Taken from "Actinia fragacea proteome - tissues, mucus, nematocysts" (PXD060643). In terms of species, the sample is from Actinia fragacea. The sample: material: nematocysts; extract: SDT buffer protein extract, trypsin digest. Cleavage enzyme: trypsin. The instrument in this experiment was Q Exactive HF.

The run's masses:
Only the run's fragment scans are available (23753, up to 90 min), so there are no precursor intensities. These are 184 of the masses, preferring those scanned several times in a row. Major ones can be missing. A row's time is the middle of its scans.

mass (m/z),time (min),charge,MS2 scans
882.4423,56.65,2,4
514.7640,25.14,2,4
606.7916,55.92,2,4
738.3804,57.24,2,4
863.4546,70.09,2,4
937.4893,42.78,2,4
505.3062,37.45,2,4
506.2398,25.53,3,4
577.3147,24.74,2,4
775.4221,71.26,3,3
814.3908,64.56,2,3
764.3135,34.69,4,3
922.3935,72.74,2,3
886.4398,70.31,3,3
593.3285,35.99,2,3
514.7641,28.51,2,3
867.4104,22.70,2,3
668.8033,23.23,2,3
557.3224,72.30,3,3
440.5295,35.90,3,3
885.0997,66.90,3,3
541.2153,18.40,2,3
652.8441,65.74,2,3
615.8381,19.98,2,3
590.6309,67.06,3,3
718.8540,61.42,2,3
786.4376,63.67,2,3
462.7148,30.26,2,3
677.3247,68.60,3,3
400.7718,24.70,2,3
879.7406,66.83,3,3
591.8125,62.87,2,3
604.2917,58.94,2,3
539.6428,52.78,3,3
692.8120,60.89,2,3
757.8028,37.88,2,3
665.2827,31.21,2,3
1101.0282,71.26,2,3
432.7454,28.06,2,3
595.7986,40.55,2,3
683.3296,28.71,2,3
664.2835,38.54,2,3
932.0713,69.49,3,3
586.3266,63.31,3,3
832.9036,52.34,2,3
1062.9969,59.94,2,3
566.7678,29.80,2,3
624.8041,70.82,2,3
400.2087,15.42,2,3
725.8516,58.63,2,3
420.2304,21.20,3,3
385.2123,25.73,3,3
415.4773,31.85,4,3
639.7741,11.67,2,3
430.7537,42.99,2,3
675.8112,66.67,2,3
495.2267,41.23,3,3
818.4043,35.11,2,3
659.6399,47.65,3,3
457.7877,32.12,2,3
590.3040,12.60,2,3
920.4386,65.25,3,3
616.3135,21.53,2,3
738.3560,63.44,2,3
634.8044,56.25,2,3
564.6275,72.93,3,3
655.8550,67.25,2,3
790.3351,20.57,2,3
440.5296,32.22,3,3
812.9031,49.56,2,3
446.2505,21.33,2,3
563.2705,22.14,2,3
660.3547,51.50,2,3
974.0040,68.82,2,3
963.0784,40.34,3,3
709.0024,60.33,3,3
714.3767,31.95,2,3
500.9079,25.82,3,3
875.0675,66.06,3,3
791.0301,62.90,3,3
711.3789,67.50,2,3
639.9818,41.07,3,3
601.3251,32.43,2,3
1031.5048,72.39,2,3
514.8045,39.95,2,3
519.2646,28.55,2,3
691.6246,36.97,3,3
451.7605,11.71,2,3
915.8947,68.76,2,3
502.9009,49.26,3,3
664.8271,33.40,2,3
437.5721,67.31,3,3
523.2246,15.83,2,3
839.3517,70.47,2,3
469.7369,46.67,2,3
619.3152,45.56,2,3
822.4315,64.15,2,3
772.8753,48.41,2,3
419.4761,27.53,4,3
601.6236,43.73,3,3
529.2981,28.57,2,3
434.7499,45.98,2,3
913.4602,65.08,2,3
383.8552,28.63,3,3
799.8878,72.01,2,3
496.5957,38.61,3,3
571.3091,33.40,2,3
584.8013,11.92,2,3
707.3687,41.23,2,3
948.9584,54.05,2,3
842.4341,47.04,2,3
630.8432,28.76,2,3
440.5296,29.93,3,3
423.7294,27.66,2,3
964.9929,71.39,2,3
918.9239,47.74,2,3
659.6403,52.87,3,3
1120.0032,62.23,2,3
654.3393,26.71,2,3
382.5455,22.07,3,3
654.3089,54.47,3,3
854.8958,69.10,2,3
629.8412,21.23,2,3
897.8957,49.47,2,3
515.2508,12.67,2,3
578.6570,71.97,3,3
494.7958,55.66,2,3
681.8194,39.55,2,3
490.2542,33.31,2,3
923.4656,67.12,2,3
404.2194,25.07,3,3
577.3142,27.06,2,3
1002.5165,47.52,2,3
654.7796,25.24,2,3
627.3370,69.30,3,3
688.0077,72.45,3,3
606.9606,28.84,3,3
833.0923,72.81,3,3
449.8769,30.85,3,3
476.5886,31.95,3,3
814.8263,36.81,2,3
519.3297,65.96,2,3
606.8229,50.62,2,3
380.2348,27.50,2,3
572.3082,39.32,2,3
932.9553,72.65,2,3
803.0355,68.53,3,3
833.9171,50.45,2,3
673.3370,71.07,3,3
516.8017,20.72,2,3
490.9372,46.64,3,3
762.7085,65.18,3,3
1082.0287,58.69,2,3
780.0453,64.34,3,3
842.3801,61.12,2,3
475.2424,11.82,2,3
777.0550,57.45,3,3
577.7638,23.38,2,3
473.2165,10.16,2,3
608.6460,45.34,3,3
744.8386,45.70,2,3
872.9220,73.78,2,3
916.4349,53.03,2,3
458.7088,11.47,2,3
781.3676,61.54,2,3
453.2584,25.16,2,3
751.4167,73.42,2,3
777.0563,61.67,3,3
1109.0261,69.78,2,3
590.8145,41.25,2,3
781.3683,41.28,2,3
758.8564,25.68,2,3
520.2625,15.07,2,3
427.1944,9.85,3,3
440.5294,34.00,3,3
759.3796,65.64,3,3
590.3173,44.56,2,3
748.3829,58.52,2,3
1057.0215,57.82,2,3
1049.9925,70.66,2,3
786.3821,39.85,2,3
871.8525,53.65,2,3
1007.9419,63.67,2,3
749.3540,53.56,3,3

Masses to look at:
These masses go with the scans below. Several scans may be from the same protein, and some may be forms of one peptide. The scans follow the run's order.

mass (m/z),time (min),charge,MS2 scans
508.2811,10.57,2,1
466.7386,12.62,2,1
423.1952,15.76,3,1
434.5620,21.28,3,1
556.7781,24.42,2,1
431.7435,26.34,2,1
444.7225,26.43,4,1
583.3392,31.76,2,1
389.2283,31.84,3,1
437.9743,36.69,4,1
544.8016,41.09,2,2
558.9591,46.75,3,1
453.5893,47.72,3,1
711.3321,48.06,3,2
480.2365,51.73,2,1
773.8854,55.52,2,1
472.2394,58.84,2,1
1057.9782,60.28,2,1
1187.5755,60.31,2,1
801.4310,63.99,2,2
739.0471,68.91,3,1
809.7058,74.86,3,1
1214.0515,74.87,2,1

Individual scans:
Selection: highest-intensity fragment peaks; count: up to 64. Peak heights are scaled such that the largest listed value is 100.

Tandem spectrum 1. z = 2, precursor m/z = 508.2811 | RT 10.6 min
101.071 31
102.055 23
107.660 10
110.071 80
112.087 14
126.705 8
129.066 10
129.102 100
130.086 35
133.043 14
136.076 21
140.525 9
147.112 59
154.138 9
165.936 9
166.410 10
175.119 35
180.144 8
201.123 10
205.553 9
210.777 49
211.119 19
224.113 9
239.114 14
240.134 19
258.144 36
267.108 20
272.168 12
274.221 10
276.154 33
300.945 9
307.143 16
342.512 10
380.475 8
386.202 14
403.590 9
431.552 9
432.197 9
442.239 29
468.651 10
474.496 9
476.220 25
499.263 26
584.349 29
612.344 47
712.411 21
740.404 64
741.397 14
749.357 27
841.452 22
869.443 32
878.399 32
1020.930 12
Proposed peptides:
1. ARVDGLQEK | 0.90
From: Spectrin alpha chain, non-erythrocytic 1-like (LOC116308157, A0A6P8J9G7, Actinia tenebrosa)
Ion assignments:
ion	m/z
imm. Q	101.071
imm. E	102.055
imm. R-NH3	112.087
y1-H2O	129.102
y1-NH3	130.086
y1	147.112
b2-NH3	211.119
y2-H2O	258.144
y2	276.154
y3-H2O	386.202
b4	442.239
b5	499.263
a6	584.349
b6	612.344
a7	712.411
b7	740.404
a8	841.452
b8	869.443

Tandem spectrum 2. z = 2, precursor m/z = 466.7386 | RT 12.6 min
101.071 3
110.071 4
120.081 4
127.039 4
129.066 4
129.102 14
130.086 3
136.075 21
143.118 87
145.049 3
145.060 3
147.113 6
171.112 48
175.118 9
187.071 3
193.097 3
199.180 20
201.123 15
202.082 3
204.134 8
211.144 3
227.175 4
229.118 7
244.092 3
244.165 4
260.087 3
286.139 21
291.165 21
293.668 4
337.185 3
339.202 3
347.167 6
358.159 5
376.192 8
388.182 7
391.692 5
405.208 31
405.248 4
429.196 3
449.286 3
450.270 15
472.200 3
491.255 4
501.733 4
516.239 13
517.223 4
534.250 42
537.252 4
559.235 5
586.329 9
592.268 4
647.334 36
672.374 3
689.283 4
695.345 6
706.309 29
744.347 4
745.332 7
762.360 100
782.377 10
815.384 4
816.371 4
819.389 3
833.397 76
Proposed peptides:
1. VADIENSGK | 0.99
From: Spectrin alpha chain, non-erythrocytic 1-like (LOC116308157, A0A6P8J9G7, Actinia tenebrosa)
Ion assignments:
ion	m/z
y1-H2O	129.102
y1-NH3	130.086
a2	143.118
int SG	145.060
y1	147.113
b2	171.112
int AD	187.071
int DI-CO	201.123
int NS	202.082
y2	204.134
int DI	229.118
int EN	244.092
b3	286.139
y3	291.165
int DIE	358.159
y4-NH3	388.182
y4	405.208
int ADIE	429.196
int DIEN	472.200
y5-H2O	516.239
y5-NH3	517.223
y5	534.250
y6	647.334
y7-H2O	744.347
y7-NH3	745.332
y7	762.360
y8-H2O	815.384
y8-NH3	816.371
y8	833.397

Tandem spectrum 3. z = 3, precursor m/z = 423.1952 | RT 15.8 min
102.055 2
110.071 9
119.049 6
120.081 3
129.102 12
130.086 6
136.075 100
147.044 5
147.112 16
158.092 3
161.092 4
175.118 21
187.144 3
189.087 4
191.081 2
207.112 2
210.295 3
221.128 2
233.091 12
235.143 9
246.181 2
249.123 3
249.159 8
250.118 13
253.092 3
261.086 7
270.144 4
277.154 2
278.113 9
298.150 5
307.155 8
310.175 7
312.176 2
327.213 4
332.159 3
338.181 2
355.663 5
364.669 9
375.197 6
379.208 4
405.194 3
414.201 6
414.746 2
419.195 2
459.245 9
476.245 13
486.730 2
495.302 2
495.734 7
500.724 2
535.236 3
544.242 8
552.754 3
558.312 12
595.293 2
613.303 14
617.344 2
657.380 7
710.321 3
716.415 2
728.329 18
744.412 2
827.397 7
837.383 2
Proposed peptides:
1. YNYVDHTAER | 0.99
From: Uncharacterized protein LOC116304714 (LOC116304714, A0A6P8ITV1, Actinia tenebrosa)
Ion assignments:
ion	m/z
imm. E	102.055
imm. H	110.071
imm. Y	136.075
y1-NH3	158.092
y1	175.118
a2	250.118
int DH	253.092
b2-NH3	261.086
b2	278.113
y5-H2O^2	298.150
y5^2	307.155
y6-H2O^2	355.663
y6^2	364.669
y3	375.197
y7-H2O^2	405.194
y7^2	414.201
y4	476.245
y8-H2O^2	486.730
y8^2	495.734
y9-NH3^2	544.242
y9^2	552.754
y5-H2O	595.293
y5	613.303
y6-H2O	710.321
y6	728.329
y7	827.397

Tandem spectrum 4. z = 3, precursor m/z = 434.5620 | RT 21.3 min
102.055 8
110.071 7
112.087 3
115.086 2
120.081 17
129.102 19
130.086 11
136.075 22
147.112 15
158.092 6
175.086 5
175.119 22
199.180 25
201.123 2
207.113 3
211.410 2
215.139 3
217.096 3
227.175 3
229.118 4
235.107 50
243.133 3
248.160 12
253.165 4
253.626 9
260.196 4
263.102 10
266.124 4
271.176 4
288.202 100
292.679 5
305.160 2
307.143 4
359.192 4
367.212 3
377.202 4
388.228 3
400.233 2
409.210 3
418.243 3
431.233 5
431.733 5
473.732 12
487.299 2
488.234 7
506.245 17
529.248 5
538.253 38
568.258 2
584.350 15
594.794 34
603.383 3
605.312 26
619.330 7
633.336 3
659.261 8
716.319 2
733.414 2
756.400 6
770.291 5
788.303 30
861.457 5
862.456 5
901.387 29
Proposed peptides:
1. IIEEREEDLR | 0.99
From: Spectrin alpha chain, non-erythrocytic 1-like (LOC116308157, A0A6P8J9G7, Actinia tenebrosa)
Ion assignments:
ion	m/z
imm. E	102.055
imm. R-NH3	112.087
y1-NH3	158.092
y1	175.119
a2	199.180
b2	227.175
y2-NH3	271.176
y2	288.202
y6^2	409.210
y7^2	473.732
y8-H2O^2	529.248
y8^2	538.253
y9^2	594.794
Probable co-eluting peptide: IGDPVVNR, charge 2, m/z 435.25; its peaks: y3 388.228, y4 487.299, y5 584.350, y7 756.400

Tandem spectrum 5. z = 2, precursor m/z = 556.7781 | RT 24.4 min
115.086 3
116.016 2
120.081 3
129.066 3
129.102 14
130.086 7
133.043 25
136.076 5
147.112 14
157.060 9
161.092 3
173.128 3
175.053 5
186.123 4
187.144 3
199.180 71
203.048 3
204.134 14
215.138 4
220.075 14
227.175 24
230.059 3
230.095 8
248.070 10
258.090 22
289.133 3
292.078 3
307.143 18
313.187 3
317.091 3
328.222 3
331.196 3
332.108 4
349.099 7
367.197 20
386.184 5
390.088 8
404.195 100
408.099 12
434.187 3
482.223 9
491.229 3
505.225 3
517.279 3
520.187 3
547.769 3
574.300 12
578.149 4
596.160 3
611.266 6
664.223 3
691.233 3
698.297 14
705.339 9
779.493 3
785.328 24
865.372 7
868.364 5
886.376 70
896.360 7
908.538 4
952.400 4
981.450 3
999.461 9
Proposed peptides:
1. LLTSSEDYGK | 0.99
From: Spectrin alpha chain, non-erythrocytic 1-like (LOC116308157, A0A6P8J9G7, Actinia tenebrosa)
Ion assignments:
ion	m/z
y1-H2O	129.102
y1-NH3	130.086
imm. Y	136.076
y1	147.112
y2-H2O	186.123
int LT-CO	187.144
a2	199.180
y2	204.134
int LT	215.138
b2	227.175
b3	328.222
int SED	332.108
y3	367.197
y4	482.223
y9-H2O^2	491.229
precursor-H2O^2	547.769
y5	611.266
y6	698.297
y7	785.328
y8-H2O	868.364
y8	886.376
y9-H2O	981.450
y9	999.461
Probable co-eluting peptide: C(cam)SC(cam)MGIPC(cam)K, charge 2, m/z 556.72; its peaks: b2 248.070, y2 307.143, y3 404.195, b3 408.099, y4 517.279, y5 574.300, b5 596.160, y6 705.339, y7 865.372, y8 952.400

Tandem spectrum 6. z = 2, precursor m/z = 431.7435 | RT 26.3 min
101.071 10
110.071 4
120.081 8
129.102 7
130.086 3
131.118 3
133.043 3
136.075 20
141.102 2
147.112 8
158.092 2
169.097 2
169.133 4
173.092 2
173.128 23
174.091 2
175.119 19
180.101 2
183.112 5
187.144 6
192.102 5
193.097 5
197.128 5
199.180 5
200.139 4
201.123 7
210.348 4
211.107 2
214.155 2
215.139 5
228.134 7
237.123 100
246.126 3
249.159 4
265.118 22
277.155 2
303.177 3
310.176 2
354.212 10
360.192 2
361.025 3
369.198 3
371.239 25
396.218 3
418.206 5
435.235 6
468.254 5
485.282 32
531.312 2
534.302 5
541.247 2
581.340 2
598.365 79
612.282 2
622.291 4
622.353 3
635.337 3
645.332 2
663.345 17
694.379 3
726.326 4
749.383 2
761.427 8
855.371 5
Proposed peptides:
1. TYLNPVR | 0.99
From: Uncharacterized protein LOC116304714 (LOC116304714, A0A6P8ITV1, Actinia tenebrosa)
Ion assignments:
ion	m/z
imm. Y	136.075
y1-NH3	158.092
int PV-CO	169.133
y1	175.119
int PV	197.128
int LN-CO	200.139
int LN	228.134
a2	237.123
int YL-CO	249.159
b2	265.118
int YL	277.155
y3-NH3	354.212
b3-H2O	360.192
y3	371.239
y4-NH3	468.254
y4	485.282
y5-NH3	581.340
y5	598.365
y6	761.427
Probable co-eluting peptide: LTIIENAGDGHR, charge 3, m/z 432.56; its peaks: b2 215.139, y3 369.198, y5 541.247, y6 612.282, y7 726.326, y8 855.371

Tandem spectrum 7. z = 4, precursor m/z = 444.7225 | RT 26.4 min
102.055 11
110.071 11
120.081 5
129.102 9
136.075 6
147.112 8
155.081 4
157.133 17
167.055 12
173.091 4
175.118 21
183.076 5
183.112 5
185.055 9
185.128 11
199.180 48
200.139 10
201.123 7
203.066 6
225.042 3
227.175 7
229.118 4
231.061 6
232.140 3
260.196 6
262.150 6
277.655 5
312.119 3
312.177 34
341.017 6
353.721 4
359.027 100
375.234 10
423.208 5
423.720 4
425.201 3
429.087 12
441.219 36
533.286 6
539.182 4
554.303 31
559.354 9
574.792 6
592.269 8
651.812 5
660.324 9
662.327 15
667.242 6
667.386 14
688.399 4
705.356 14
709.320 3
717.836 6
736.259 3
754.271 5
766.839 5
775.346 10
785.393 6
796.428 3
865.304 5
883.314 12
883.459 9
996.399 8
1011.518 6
Proposed peptides:
1. LIDDGNHQSELIEHR | 0.99
From: Spectrin alpha chain, non-erythrocytic 1-like (LOC116308157, A0A6P8J9G7, Actinia tenebrosa)
Ion assignments:
ion	m/z
imm. E	102.055
imm. H	110.071
y1	175.118
a2	199.180
int ID-CO	201.123
int DD-CO	203.066
b2	227.175
int ID	229.118
int DD	231.061
y4^2	277.655
y2	312.177
y3-H2O	423.208
y3	441.219
y4	554.303
y9^2	574.792
y11-NH3^2	651.812
y11^2	660.324
y5	667.386
y12-NH3^2	709.320
y12^2	717.836
y13-NH3^2	766.839
y13^2	775.346
y6	796.428
y7	883.459
y8	1011.518

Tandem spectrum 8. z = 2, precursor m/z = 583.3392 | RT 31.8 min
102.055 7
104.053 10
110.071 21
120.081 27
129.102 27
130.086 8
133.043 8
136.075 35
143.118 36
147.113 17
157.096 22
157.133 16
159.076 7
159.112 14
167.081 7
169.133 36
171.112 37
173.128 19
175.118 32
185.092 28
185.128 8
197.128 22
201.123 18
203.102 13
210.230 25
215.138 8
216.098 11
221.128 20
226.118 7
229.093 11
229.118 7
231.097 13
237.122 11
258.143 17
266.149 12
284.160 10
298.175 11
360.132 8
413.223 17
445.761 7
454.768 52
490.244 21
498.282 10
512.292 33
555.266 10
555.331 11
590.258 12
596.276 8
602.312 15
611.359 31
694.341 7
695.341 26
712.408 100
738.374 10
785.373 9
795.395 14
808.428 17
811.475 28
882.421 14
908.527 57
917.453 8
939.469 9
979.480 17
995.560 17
Proposed peptides:
1. GLSPVTVVTHR | 0.99
From: Uncharacterized protein LOC116304714 (LOC116304714, A0A6P8ITV1, Actinia tenebrosa)
Ion assignments:
ion	m/z
imm. H	110.071
a2	143.118
int SP-CO	157.096
int SP-H2O	167.081
int PV-CO	169.133
b2	171.112
int LS-CO	173.128
y1	175.118
int SP	185.092
int PV	197.128
int LS	201.123
b3	258.143
int SPV-H2O	266.149
int SPV	284.160
int LSP	298.175
y3	413.223
y8-H2O^2	445.761
y8^2	454.768
y9^2	498.282
y4	512.292
y5	611.359
y6	712.408
y7	811.475
y8	908.527
y9	995.560
Probable co-eluting peptide: NNMIVNYSGR, charge 2, m/z 584.28; its peaks: b2 229.093, b3 360.132, y5 596.276, y6 695.341, y7 808.428, y8 939.469

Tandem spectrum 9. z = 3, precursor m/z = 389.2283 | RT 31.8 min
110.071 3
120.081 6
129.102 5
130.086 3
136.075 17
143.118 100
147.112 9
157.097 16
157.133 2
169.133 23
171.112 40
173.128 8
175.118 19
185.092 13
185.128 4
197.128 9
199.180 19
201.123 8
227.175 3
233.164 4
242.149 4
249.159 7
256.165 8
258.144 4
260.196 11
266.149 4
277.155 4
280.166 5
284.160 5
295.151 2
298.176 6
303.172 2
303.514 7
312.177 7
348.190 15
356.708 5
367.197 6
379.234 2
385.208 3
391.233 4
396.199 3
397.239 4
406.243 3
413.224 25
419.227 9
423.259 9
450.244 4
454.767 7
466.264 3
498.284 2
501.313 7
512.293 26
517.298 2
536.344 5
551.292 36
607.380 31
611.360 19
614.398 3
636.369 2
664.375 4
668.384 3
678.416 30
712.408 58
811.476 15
Same neutral mass as scan 8, in a different charge state and at about the same time. The peaks in common include scan 8's y1, y3, y4, y5, y6, y7, y8^2 and y9^2.
Proposed peptides:
1. GLSPVTVVTHR | 0.99
From: Uncharacterized protein LOC116304714 (LOC116304714, A0A6P8ITV1, Actinia tenebrosa)
Ion assignments:
ion	m/z
imm. H	110.071
a2	143.118
int SP-CO	157.097
int PV-CO	169.133
b2	171.112
int LS-CO	173.128
y1	175.118
int SP	185.092
int PV	197.128
int LS	201.123
b3	258.144
int SPV-H2O	266.149
int LSP-H2O	280.166
int SPV	284.160
y2-NH3	295.151
int LSP	298.176
y8^3	303.514
y2	312.177
y6-NH3^2	348.190
y6^2	356.708
int SPVT	385.208
y3-NH3	396.199
y7-H2O^2	397.239
y7^2	406.243
y3	413.224
y8^2	454.767
y9^2	498.284
y4	512.293
y5	611.360
b7-H2O	636.369
y6	712.408
y7	811.476

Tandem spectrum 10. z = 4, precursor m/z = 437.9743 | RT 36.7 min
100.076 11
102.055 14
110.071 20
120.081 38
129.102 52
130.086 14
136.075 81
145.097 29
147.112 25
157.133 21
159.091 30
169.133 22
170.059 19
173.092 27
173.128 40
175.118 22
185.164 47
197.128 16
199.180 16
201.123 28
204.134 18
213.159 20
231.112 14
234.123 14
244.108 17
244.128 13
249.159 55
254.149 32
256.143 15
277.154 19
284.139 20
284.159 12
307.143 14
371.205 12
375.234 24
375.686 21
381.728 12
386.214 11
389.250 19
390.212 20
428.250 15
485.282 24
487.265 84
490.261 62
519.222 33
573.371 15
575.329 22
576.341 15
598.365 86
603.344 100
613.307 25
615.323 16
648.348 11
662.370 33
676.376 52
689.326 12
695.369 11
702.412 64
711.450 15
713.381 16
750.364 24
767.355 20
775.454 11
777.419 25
Proposed peptides:
1. DKLQESNALHQFYR | 0.90
From: Spectrin alpha chain, non-erythrocytic 1-like (LOC116308157, A0A6P8J9G7, Actinia tenebrosa)
Ion assignments:
ion	m/z
imm. E	102.055
imm. H	110.071
imm. F	120.081
imm. Y	136.075
y1	175.118
b2	244.128
y5^2	375.686
y4	613.307
y5	750.364

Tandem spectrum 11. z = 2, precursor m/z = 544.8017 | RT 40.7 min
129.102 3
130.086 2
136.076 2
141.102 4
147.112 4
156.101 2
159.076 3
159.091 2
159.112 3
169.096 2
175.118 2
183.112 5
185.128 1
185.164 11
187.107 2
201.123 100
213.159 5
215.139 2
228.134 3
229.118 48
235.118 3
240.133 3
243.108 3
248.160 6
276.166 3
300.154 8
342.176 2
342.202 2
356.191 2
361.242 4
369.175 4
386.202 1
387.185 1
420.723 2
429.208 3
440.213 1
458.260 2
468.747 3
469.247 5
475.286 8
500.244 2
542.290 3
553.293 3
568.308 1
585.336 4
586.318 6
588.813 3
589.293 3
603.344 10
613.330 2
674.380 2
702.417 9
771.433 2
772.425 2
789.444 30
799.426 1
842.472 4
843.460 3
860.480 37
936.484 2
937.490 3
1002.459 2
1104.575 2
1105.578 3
Proposed peptides:
1. DLASVQNLTK | 0.99
From: Spectrin alpha chain, non-erythrocytic 1-like (LOC116308157, A0A6P8J9G7, Actinia tenebrosa)
Ion assignments:
ion	m/z
y1-H2O	129.102
y1-NH3	130.086
y1	147.112
int AS	159.076
int SV-CO	159.112
int SV-H2O	169.096
int LA	185.128
int SV	187.107
a2	201.123
int LT	215.139
int VQ	228.134
b2	229.118
int QN	243.108
y2	248.160
b3	300.154
int VQN	342.176
int QNL	356.191
y3	361.242
b4-H2O	369.175
int ASVQ	386.202
b4	387.185
int SVQN	429.208
y4-NH3	458.260
y4	475.286
y5-H2O	585.336
y5-NH3	586.318
y5	603.344
y6	702.417
y7-H2O	771.433
y7-NH3	772.425
y7	789.444
y8-H2O	842.472
y8-NH3	843.460
y8	860.480
Probable co-eluting peptide: IVEIAPAPHISPETR, charge 3, m/z 543.97; its peaks: y1 175.118, b2 213.159, y2 276.166, b3 342.202, y5 589.293, y8 936.484, y10 1104.575

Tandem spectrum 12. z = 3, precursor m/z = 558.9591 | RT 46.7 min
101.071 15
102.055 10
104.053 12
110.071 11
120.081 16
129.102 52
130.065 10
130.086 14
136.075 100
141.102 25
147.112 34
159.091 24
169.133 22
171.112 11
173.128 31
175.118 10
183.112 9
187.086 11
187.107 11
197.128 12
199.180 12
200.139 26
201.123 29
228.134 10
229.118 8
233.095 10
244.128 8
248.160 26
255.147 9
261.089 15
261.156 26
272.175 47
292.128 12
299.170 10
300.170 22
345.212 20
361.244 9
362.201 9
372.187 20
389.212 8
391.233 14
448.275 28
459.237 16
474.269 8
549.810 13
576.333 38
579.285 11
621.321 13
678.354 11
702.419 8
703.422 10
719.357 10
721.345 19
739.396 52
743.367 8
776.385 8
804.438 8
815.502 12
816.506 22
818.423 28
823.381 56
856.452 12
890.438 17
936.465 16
Proposed peptides:
1. KYVTESDLYQSLTK | 0.99
From: Spectrin alpha chain, non-erythrocytic 1-like (LOC116308157, A0A6P8J9G7, Actinia tenebrosa)
Ion assignments:
ion	m/z
imm. Q	101.071
imm. E	102.055
y1-H2O	129.102
y1-NH3	130.086
imm. Y	136.075
y1	147.112
y2	248.160
y3	361.244
b3	391.233
y4	448.275
b4-H2O	474.269
y5	576.333
b5	621.321
y6	739.396
b7	823.381
b8	936.465

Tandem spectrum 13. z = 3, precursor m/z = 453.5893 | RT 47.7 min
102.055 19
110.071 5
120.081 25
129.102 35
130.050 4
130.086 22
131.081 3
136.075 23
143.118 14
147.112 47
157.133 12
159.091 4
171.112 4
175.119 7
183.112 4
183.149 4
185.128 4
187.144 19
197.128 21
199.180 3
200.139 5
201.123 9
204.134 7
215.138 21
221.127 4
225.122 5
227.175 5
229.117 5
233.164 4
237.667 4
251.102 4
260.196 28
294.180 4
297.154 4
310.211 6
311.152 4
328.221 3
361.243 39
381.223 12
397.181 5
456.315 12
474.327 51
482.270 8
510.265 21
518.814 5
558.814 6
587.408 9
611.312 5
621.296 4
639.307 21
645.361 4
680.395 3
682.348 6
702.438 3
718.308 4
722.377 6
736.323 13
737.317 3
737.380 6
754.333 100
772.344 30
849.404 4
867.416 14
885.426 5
Proposed peptides:
1. ELREEDILTLK | 0.99
From: Uncharacterized protein LOC116304714 (LOC116304714, A0A6P8ITV1, Actinia tenebrosa)
Ion assignments:
ion	m/z
a1	102.055
y1-H2O	129.102
y1-NH3	130.086
y1	147.112
int IL-CO	199.180
int DI-CO	201.123
a2	215.138
b2-H2O	225.122
int IL	227.175
int DI	229.117
y4^2	237.667
y2	260.196
int ILT-H2O	310.211
int ILT	328.221
y3	361.243
b3-H2O	381.223
y4-H2O	456.315
y4	474.327
b4-H2O	510.265
y9^2	558.814
y5	587.408
b5-H2O	639.307
y6	702.438
b6-H2O	754.333
b6	772.344
b7-H2O	867.416
b7	885.426

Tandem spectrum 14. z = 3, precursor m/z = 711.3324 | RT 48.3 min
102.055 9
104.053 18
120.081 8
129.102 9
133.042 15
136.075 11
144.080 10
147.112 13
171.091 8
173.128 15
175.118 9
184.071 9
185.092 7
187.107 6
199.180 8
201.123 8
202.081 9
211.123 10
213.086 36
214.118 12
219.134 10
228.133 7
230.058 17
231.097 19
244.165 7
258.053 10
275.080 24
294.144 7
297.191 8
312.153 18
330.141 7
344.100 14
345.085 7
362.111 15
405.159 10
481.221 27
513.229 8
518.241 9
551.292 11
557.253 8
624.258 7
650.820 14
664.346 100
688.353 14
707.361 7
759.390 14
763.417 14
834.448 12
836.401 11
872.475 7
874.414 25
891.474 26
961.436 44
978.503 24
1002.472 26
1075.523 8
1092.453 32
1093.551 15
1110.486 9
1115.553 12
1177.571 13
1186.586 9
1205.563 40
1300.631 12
Proposed peptides:
1. C(cam)NSVEEINALQDAHTQFR | 0.99
From: Spectrin alpha chain, non-erythrocytic 1-like (LOC116308157, A0A6P8J9G7, Actinia tenebrosa)
Ion assignments:
ion	m/z
imm. E	102.055
imm. F	120.081
a1	133.042
y1	175.118
b2-NH3	258.053
b2	275.080
b3-H2O	344.100
b3-NH3	345.085
b3	362.111
y4	551.292
y11^2	650.820
y5	688.353
y12^2	707.361
y6	759.390
y14^2	836.401
y7	874.414
y8	1002.472
y9	1115.553
y10	1186.586
y11	1300.631

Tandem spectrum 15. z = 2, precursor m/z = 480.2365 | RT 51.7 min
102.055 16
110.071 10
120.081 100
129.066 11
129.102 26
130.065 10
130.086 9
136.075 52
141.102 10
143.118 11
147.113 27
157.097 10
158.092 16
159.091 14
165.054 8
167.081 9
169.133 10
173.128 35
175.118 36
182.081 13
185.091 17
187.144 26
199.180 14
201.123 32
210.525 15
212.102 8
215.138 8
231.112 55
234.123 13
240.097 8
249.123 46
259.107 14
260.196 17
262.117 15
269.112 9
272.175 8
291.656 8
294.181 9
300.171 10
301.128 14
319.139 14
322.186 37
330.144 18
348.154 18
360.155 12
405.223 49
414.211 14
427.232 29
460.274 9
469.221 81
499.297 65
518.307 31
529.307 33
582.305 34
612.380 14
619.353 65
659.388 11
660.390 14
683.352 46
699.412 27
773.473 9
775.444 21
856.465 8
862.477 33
Proposed peptides:
1. EFTIM(ox)FR | 0.99
From: Spectrin alpha chain, non-erythrocytic 1-like (LOC116308157, A0A6P8J9G7, Actinia tenebrosa)
Ion assignments:
ion	m/z
a1	102.055
imm. F	120.081
y1-NH3	158.092
y1	175.118
a2	249.123
b2-H2O	259.107
y4^2	291.656
y2	322.186
b3-H2O	360.155
y3-CH4SO	405.223
y3	469.221
y4-CH4SO	518.307
y4	582.305
y5-CH4SO	619.353
y5	683.352

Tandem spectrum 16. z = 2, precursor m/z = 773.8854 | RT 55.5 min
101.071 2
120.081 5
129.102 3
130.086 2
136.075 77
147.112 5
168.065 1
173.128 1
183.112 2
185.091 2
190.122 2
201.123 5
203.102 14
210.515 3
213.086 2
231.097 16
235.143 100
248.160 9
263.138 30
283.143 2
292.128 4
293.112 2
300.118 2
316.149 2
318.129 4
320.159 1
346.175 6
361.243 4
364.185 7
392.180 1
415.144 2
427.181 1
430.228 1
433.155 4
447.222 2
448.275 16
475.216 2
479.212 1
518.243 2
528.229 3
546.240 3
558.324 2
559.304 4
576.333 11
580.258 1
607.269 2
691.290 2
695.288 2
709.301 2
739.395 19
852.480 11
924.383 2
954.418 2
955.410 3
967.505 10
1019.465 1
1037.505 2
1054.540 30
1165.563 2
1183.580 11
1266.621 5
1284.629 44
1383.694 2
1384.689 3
Relative to scan 12, this peptide measures about 128.10 Da lighter. The peaks in common include scan 12's y1, y2, y3, y4, y5 and y6. Moved by the same mass: that scan's b3 to 263.138 (b2 here), b7 to 695.288 (b6 here).
Proposed peptides:
1. YVTESDLYQSLTK | 0.99
From: Spectrin alpha chain, non-erythrocytic 1-like (LOC116308157, A0A6P8J9G7, Actinia tenebrosa)
Ion assignments:
ion	m/z
imm. Q	101.071
y1-H2O	129.102
y1-NH3	130.086
imm. Y	136.075
y1	147.112
int VT-CO	173.128
int VT-H2O	183.112
int VT	201.123
int TE-CO	203.102
int TE-H2O	213.086
int TE	231.097
a2	235.143
y2	248.160
b2	263.138
int YQ	292.128
int TES-H2O	300.118
int SDL	316.149
int TES	318.129
b3-H2O	346.175
y3	361.243
b3	364.185
int DLY	392.180
int QSLT	430.228
int TESD	433.155
y4	448.275
b4-H2O	475.216
int SDLY	479.212
y5-H2O	558.324
y5-NH3	559.304
y5	576.333
b5	580.258
b6	695.288
y6	739.395
y7	852.480
y8	967.505
y9-NH3	1037.505
y9	1054.540
y10-H2O	1165.563
y10	1183.580
y11-H2O	1266.621
y11	1284.629
y12	1383.694
y12+i	1384.689

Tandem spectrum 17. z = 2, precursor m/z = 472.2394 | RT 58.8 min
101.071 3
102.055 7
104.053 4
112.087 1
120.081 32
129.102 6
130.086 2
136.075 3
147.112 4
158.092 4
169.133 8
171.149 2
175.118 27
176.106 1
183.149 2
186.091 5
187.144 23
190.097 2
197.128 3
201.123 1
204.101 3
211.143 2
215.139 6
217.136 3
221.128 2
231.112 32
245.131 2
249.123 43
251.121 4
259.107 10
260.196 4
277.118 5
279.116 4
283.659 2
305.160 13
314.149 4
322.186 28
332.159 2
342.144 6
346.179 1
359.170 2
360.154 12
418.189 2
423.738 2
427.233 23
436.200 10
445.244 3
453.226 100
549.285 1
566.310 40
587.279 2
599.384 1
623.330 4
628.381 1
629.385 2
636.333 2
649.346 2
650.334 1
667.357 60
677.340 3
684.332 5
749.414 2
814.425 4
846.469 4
Relative to scan 15, this peptide measures about 15.99 Da lighter. Recurring here: scan 15's y1 and y2. Shifted by that mass, divided by the ion's charge: that scan's y3 to 453.226, y4 to 566.310, y4^2 to 283.659, y5 to 667.357.
Proposed peptides:
1. EFTIMFR | 0.99
From: Spectrin alpha chain, non-erythrocytic 1-like (LOC116308157, A0A6P8J9G7, Actinia tenebrosa)
Ion assignments:
ion	m/z
a1	102.055
imm. M	104.053
imm. R-NH3	112.087
imm. F	120.081
y1-NH3	158.092
y1	175.118
int TI-CO	187.144
int TI-H2O	197.128
int TI	215.139
int IM-CO	217.136
int IM	245.131
a2	249.123
int MF-CO	251.121
b2-H2O	259.107
b2	277.118
int MF	279.116
y4^2	283.659
y2-NH3	305.160
y2	322.186
int TIM	346.179
b3-H2O	360.154
y3-NH3	436.200
y3	453.226
y4-NH3	549.285
y4	566.310
y5-H2O	649.346
y5-NH3	650.334
y5	667.357
y6	814.425

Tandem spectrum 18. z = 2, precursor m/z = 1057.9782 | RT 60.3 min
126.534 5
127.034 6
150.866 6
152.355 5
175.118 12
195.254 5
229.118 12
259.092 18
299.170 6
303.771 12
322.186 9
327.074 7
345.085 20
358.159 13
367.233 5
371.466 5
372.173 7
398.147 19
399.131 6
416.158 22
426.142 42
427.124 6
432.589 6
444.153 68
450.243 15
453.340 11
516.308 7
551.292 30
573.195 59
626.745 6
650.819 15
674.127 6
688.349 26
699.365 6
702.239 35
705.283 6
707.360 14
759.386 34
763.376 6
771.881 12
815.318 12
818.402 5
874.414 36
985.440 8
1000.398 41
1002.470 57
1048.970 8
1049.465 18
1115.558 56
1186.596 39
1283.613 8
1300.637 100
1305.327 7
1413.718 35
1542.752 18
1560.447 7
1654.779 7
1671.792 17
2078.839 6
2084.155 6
Against scan 14, this peptide measures about 17.03 Da lighter. Recurring here: scan 14's y6, y7, y8, y9, y10, y11, y11^2 and y12^2. Shifted by that mass: scan 14's b3 to 345.085.
Proposed peptides:
1. C(cam)N(-nh3)SVEEINALQDAHTQFR | 0.75
From: Spectrin alpha chain, non-erythrocytic 1-like (LOC116308157, A0A6P8J9G7, Actinia tenebrosa), if the peptide is right
Ion assignments:
ion	m/z
y1	175.118
int VE	229.118
int EE	259.092
int INA	299.170
y2	322.186
b3-H2O	327.074
b3	345.085
int VEE	358.159
int EEI	372.173
a4	416.158
b4-H2O	426.142
b4-NH3	427.124
b4	444.153
y3	450.243
y4	551.292
b5	573.195
y11^2	650.819
y5	688.349
b6	702.239
y12^2	707.360
y6	759.386
y13-NH3^2	763.376
y13^2	771.881
b7	815.318
y7	874.414
y8-NH3	985.440
b9	1000.398
y8	1002.470
precursor-H2O^2	1048.970
precursor-NH3^2	1049.465
y9	1115.558
y10	1186.596
y11-NH3	1283.613
y11	1300.637
y12	1413.718
y13	1542.752
y14-NH3	1654.779
y14	1671.792

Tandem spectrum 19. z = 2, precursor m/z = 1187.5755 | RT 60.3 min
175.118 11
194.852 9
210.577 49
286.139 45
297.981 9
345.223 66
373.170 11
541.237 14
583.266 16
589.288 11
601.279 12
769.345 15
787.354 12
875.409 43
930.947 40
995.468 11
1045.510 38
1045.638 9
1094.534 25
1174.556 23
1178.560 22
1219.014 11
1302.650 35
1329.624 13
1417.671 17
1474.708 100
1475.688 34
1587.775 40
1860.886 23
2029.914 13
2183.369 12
Proposed peptides:
1. ADVVESWIGDKEGIAQSEDIGR | 0.99
From: Spectrin alpha chain, non-erythrocytic 1-like (LOC116308157, A0A6P8J9G7, Actinia tenebrosa)
Ion assignments:
ion	m/z
y1	175.118
b3	286.139
y3	345.223
int DKE	373.170
b6-H2O	583.266
y5	589.288
b6	601.279
b7-H2O	769.345
b7	787.354
y8	875.409
y17^2	930.947
y18^2	995.468
y10	1045.510
y20^2	1094.534
y11	1174.556
precursor-H2O^2	1178.560
y12	1302.650
b12	1329.624
y13	1417.671
y14	1474.708
y15	1587.775
y17	1860.886
b19	2029.914

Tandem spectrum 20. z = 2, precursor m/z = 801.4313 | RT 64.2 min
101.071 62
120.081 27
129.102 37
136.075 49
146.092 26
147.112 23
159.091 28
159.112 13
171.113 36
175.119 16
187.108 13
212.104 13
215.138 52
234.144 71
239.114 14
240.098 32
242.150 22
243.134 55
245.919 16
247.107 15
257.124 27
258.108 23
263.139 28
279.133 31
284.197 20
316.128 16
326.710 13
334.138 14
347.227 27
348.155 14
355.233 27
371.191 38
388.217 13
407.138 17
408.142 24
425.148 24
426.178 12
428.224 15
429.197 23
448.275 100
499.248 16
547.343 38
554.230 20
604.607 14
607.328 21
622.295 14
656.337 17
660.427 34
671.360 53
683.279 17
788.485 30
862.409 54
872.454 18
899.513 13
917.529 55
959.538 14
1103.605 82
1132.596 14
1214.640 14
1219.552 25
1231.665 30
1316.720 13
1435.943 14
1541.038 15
Proposed peptides:
1. LEQQWEQLVTISK | 0.99
From: Spectrin alpha chain, non-erythrocytic 1-like (LOC116308157, A0A6P8J9G7, Actinia tenebrosa)
Ion assignments:
ion	m/z
imm. Q	101.071
y1-H2O	129.102
y1	147.112
imm. W	159.091
a2	215.138
y2	234.144
int EQ-H2O	240.098
int QL	242.150
b2	243.134
int QQ	257.124
int EQ	258.108
int WE	316.128
y3	347.227
b3	371.191
y4	448.275
b4	499.248
y5	547.343
y10-H2O^2	607.328
y6	660.427
y11-H2O^2	671.360
y7	788.485
y8-H2O	899.513
y8	917.529
y9	1103.605
y10-NH3	1214.640
y10	1231.665

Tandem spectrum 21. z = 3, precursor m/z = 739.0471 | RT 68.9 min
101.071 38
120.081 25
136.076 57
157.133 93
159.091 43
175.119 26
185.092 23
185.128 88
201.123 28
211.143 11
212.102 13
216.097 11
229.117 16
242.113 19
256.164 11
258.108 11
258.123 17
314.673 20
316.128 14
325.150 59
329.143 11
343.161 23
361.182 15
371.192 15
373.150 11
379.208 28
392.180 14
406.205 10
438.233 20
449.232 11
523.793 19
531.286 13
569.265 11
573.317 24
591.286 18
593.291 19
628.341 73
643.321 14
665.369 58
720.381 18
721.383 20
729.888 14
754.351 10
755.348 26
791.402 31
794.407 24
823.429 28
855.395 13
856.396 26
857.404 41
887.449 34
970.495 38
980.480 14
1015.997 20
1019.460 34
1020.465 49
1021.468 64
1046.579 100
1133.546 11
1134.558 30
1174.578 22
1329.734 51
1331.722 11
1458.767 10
Proposed peptides:
1. ALADAWEEPSVP(ox)AK(me)FPLGMR | 0.40
From: Uncharacterized protein LOC116304714 (LOC116304714, A0A6P8ITV1, Actinia tenebrosa), if the peptide is right
Ion assignments:
ion	m/z
imm. F	120.081
a2	157.133
imm. W	159.091
y1	175.119
b2	185.128
b3	256.164
int ADA	258.108
b4	371.192
int DAW	373.150
y9^2	523.793
y5	573.317
y12^2	665.369
y6	720.381
y13-NH3^2	721.383
y13^2	729.888
y14^2	794.407
y15^2	887.449
y17^2	980.480
y18^2	1015.997
y9	1046.579
y12	1329.734
y13	1458.767

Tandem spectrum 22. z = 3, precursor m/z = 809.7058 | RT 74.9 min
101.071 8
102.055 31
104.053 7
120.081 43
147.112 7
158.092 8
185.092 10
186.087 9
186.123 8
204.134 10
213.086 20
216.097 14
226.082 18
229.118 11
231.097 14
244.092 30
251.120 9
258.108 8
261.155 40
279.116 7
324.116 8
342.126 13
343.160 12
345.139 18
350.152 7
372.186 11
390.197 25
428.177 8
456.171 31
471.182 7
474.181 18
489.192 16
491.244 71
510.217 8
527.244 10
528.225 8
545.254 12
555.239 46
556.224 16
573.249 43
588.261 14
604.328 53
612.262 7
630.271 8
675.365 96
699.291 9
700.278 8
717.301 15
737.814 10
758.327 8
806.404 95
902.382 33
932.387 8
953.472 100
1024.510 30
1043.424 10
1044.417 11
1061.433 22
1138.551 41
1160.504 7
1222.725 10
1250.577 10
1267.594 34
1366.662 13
Proposed peptides:
1. ETENVGSSQEVENAFMALTEGGK | 0.99
From: Spectrin alpha chain, non-erythrocytic 1-like (LOC116308157, A0A6P8J9G7, Actinia tenebrosa)
Ion assignments:
ion	m/z
imm. Q	101.071
a1	102.055
imm. M	104.053
imm. F	120.081
y1	147.112
int NA-CO	158.092
int NA	186.087
y2-H2O	186.123
y2	204.134
b2-H2O	213.086
int SQ	216.097
int EN-H2O	226.082
int EV	229.118
b2	231.097
int EN	244.092
int FM-CO	251.120
int QE	258.108
y3	261.155
int FM	279.116
b3-H2O	342.126
int ENV	343.160
int TEN	345.139
int AFM	350.152
y4-H2O	372.186
y4	390.197
b4-H2O	456.171
b4	474.181
y5	491.244
a5	545.254
b5-H2O	555.239
b5-NH3	556.224
b5	573.249
y6	604.328
b6-H2O	612.262
b6	630.271
y7	675.365
b7-H2O	699.291
b7-NH3	700.278
b7	717.301
y8	806.404
b9	932.387
y9	953.472
y10	1024.510
b10-H2O	1043.424
b10-NH3	1044.417
b10	1061.433
y11	1138.551
b11	1160.504
y12-NH3	1250.577
y12	1267.594
y13	1366.662

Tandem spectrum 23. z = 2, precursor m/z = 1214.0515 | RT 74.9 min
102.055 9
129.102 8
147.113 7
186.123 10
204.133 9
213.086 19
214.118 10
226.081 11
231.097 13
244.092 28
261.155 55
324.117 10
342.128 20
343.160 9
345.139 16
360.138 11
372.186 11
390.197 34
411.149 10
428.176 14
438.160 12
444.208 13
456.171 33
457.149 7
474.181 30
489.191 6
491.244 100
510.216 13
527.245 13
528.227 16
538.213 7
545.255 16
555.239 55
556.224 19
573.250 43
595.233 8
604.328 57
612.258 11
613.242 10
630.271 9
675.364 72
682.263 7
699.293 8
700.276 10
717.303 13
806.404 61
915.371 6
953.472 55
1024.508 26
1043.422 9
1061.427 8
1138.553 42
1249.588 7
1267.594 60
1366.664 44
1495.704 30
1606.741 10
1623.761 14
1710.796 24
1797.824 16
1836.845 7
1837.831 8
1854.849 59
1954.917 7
The same neutral mass as scan 22, in a different charge state and at about the same time. Shared peaks include that scan's y6, y7, y8, y9, y10, y11, y12 and y13.
Proposed peptides:
1. ETENVGSSQEVENAFMALTEGGK | 0.99
From: Spectrin alpha chain, non-erythrocytic 1-like (LOC116308157, A0A6P8J9G7, Actinia tenebrosa)
Ion assignments:
ion	m/z
a1	102.055
y1-H2O	129.102
y1	147.113
y2-H2O	186.123
y2	204.133
b2-H2O	213.086
int NV	214.118
int EN-H2O	226.081
b2	231.097
int EN	244.092
y3	261.155
b3-H2O	342.128
int ENV	343.160
int TEN	345.139
b3	360.138
y4-H2O	372.186
y4	390.197
int TENV	444.208
b4-H2O	456.171
b4	474.181
y5	491.244
a5	545.255
b5-H2O	555.239
b5-NH3	556.224
b5	573.250
y6	604.328
b6-H2O	612.258
b6-NH3	613.242
b6	630.271
y7	675.364
b7-H2O	699.293
b7-NH3	700.276
b7	717.303
y8	806.404
b9-NH3	915.371
y9	953.472
y10	1024.508
b10-H2O	1043.422
b10	1061.427
y11	1138.553
y12-H2O	1249.588
y12	1267.594
y13	1366.664
y14	1495.704
y15-NH3	1606.741
y15	1623.761
y16	1710.796
y17	1797.824
y18-H2O	1836.845
y18-NH3	1837.831
y18	1854.849

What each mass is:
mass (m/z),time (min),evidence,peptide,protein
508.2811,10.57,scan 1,ARVDGLQEK,"Spectrin alpha chain, non-erythrocytic 1-like (A0A6P8J9G7)"
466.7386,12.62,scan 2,VADIENSGK,"Spectrin alpha chain, non-erythrocytic 1-like (A0A6P8J9G7)"
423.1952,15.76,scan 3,YNYVDHTAER,Uncharacterized protein LOC116304714 (A0A6P8ITV1)
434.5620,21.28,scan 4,IIEEREEDLR,"Spectrin alpha chain, non-erythrocytic 1-like (A0A6P8J9G7)"
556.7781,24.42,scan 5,LLTSSEDYGK,"Spectrin alpha chain, non-erythrocytic 1-like (A0A6P8J9G7)"
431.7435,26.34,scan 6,TYLNPVR,Uncharacterized protein LOC116304714 (A0A6P8ITV1)
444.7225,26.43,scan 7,LIDDGNHQSELIEHR,"Spectrin alpha chain, non-erythrocytic 1-like (A0A6P8J9G7)"
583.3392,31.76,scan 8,GLSPVTVVTHR,Uncharacterized protein LOC116304714 (A0A6P8ITV1)
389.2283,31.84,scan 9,GLSPVTVVTHR,Uncharacterized protein LOC116304714 (A0A6P8ITV1)
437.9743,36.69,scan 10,DKLQESNALHQFYR,"Spectrin alpha chain, non-erythrocytic 1-like (A0A6P8J9G7)"
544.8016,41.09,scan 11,DLASVQNLTK,"Spectrin alpha chain, non-erythrocytic 1-like (A0A6P8J9G7)"
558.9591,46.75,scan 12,KYVTESDLYQSLTK,"Spectrin alpha chain, non-erythrocytic 1-like (A0A6P8J9G7)"
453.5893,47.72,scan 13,ELREEDILTLK,Uncharacterized protein LOC116304714 (A0A6P8ITV1)
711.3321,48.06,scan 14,C(cam)NSVEEINALQDAHTQFR,"Spectrin alpha chain, non-erythrocytic 1-like (A0A6P8J9G7)"
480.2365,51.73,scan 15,EFTIM(ox)FR,"Spectrin alpha chain, non-erythrocytic 1-like (A0A6P8J9G7)"
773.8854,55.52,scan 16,YVTESDLYQSLTK,"Spectrin alpha chain, non-erythrocytic 1-like (A0A6P8J9G7)"
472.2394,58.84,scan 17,EFTIMFR,"Spectrin alpha chain, non-erythrocytic 1-like (A0A6P8J9G7)"
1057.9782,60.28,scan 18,C(cam)N(-nh3)SVEEINALQDAHTQFR (uncertain),"Spectrin alpha chain, non-erythrocytic 1-like (A0A6P8J9G7), if the peptide is right"
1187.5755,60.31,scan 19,ADVVESWIGDKEGIAQSEDIGR,"Spectrin alpha chain, non-erythrocytic 1-like (A0A6P8J9G7)"
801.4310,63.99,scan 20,LEQQWEQLVTISK,"Spectrin alpha chain, non-erythrocytic 1-like (A0A6P8J9G7)"
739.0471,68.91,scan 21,ALADAWEEPSVP(ox)AK(me)FPLGMR (only a guess),"Uncharacterized protein LOC116304714 (A0A6P8ITV1), if the peptide is right"
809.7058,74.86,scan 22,ETENVGSSQEVENAFMALTEGGK,"Spectrin alpha chain, non-erythrocytic 1-like (A0A6P8J9G7)"
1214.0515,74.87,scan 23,ETENVGSSQEVENAFMALTEGGK,"Spectrin alpha chain, non-erythrocytic 1-like (A0A6P8J9G7)"

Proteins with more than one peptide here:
- Scans 1, 2, 4, 5, 7, 10, 11, 12, 14, 15, 16, 17, 19, 20, 22 and 23: 14 peptides of Spectrin alpha chain, non-erythrocytic 1-like (LOC116308157, A0A6P8J9G7, Actinia tenebrosa). These scans cover residues 1582-1594, 1635-1644, 1704-1717, 1731-1740, 1789-1797, 1872-1880, 1882-1896, 1931-1952, 2066-2083, 2131-2140, 2267-2273, 2339-2361 and 2363-2376 of its 2414 residues. Scan 18 may belong here too.
- Scans 3, 6, 8, 9 and 13: 4 peptides of Uncharacterized protein LOC116304714 (LOC116304714, A0A6P8ITV1, Actinia tenebrosa). These scans cover residues 12-21, 260-266, 273-283 and 408-418 of its 453 residues. Scan 21 may belong here too.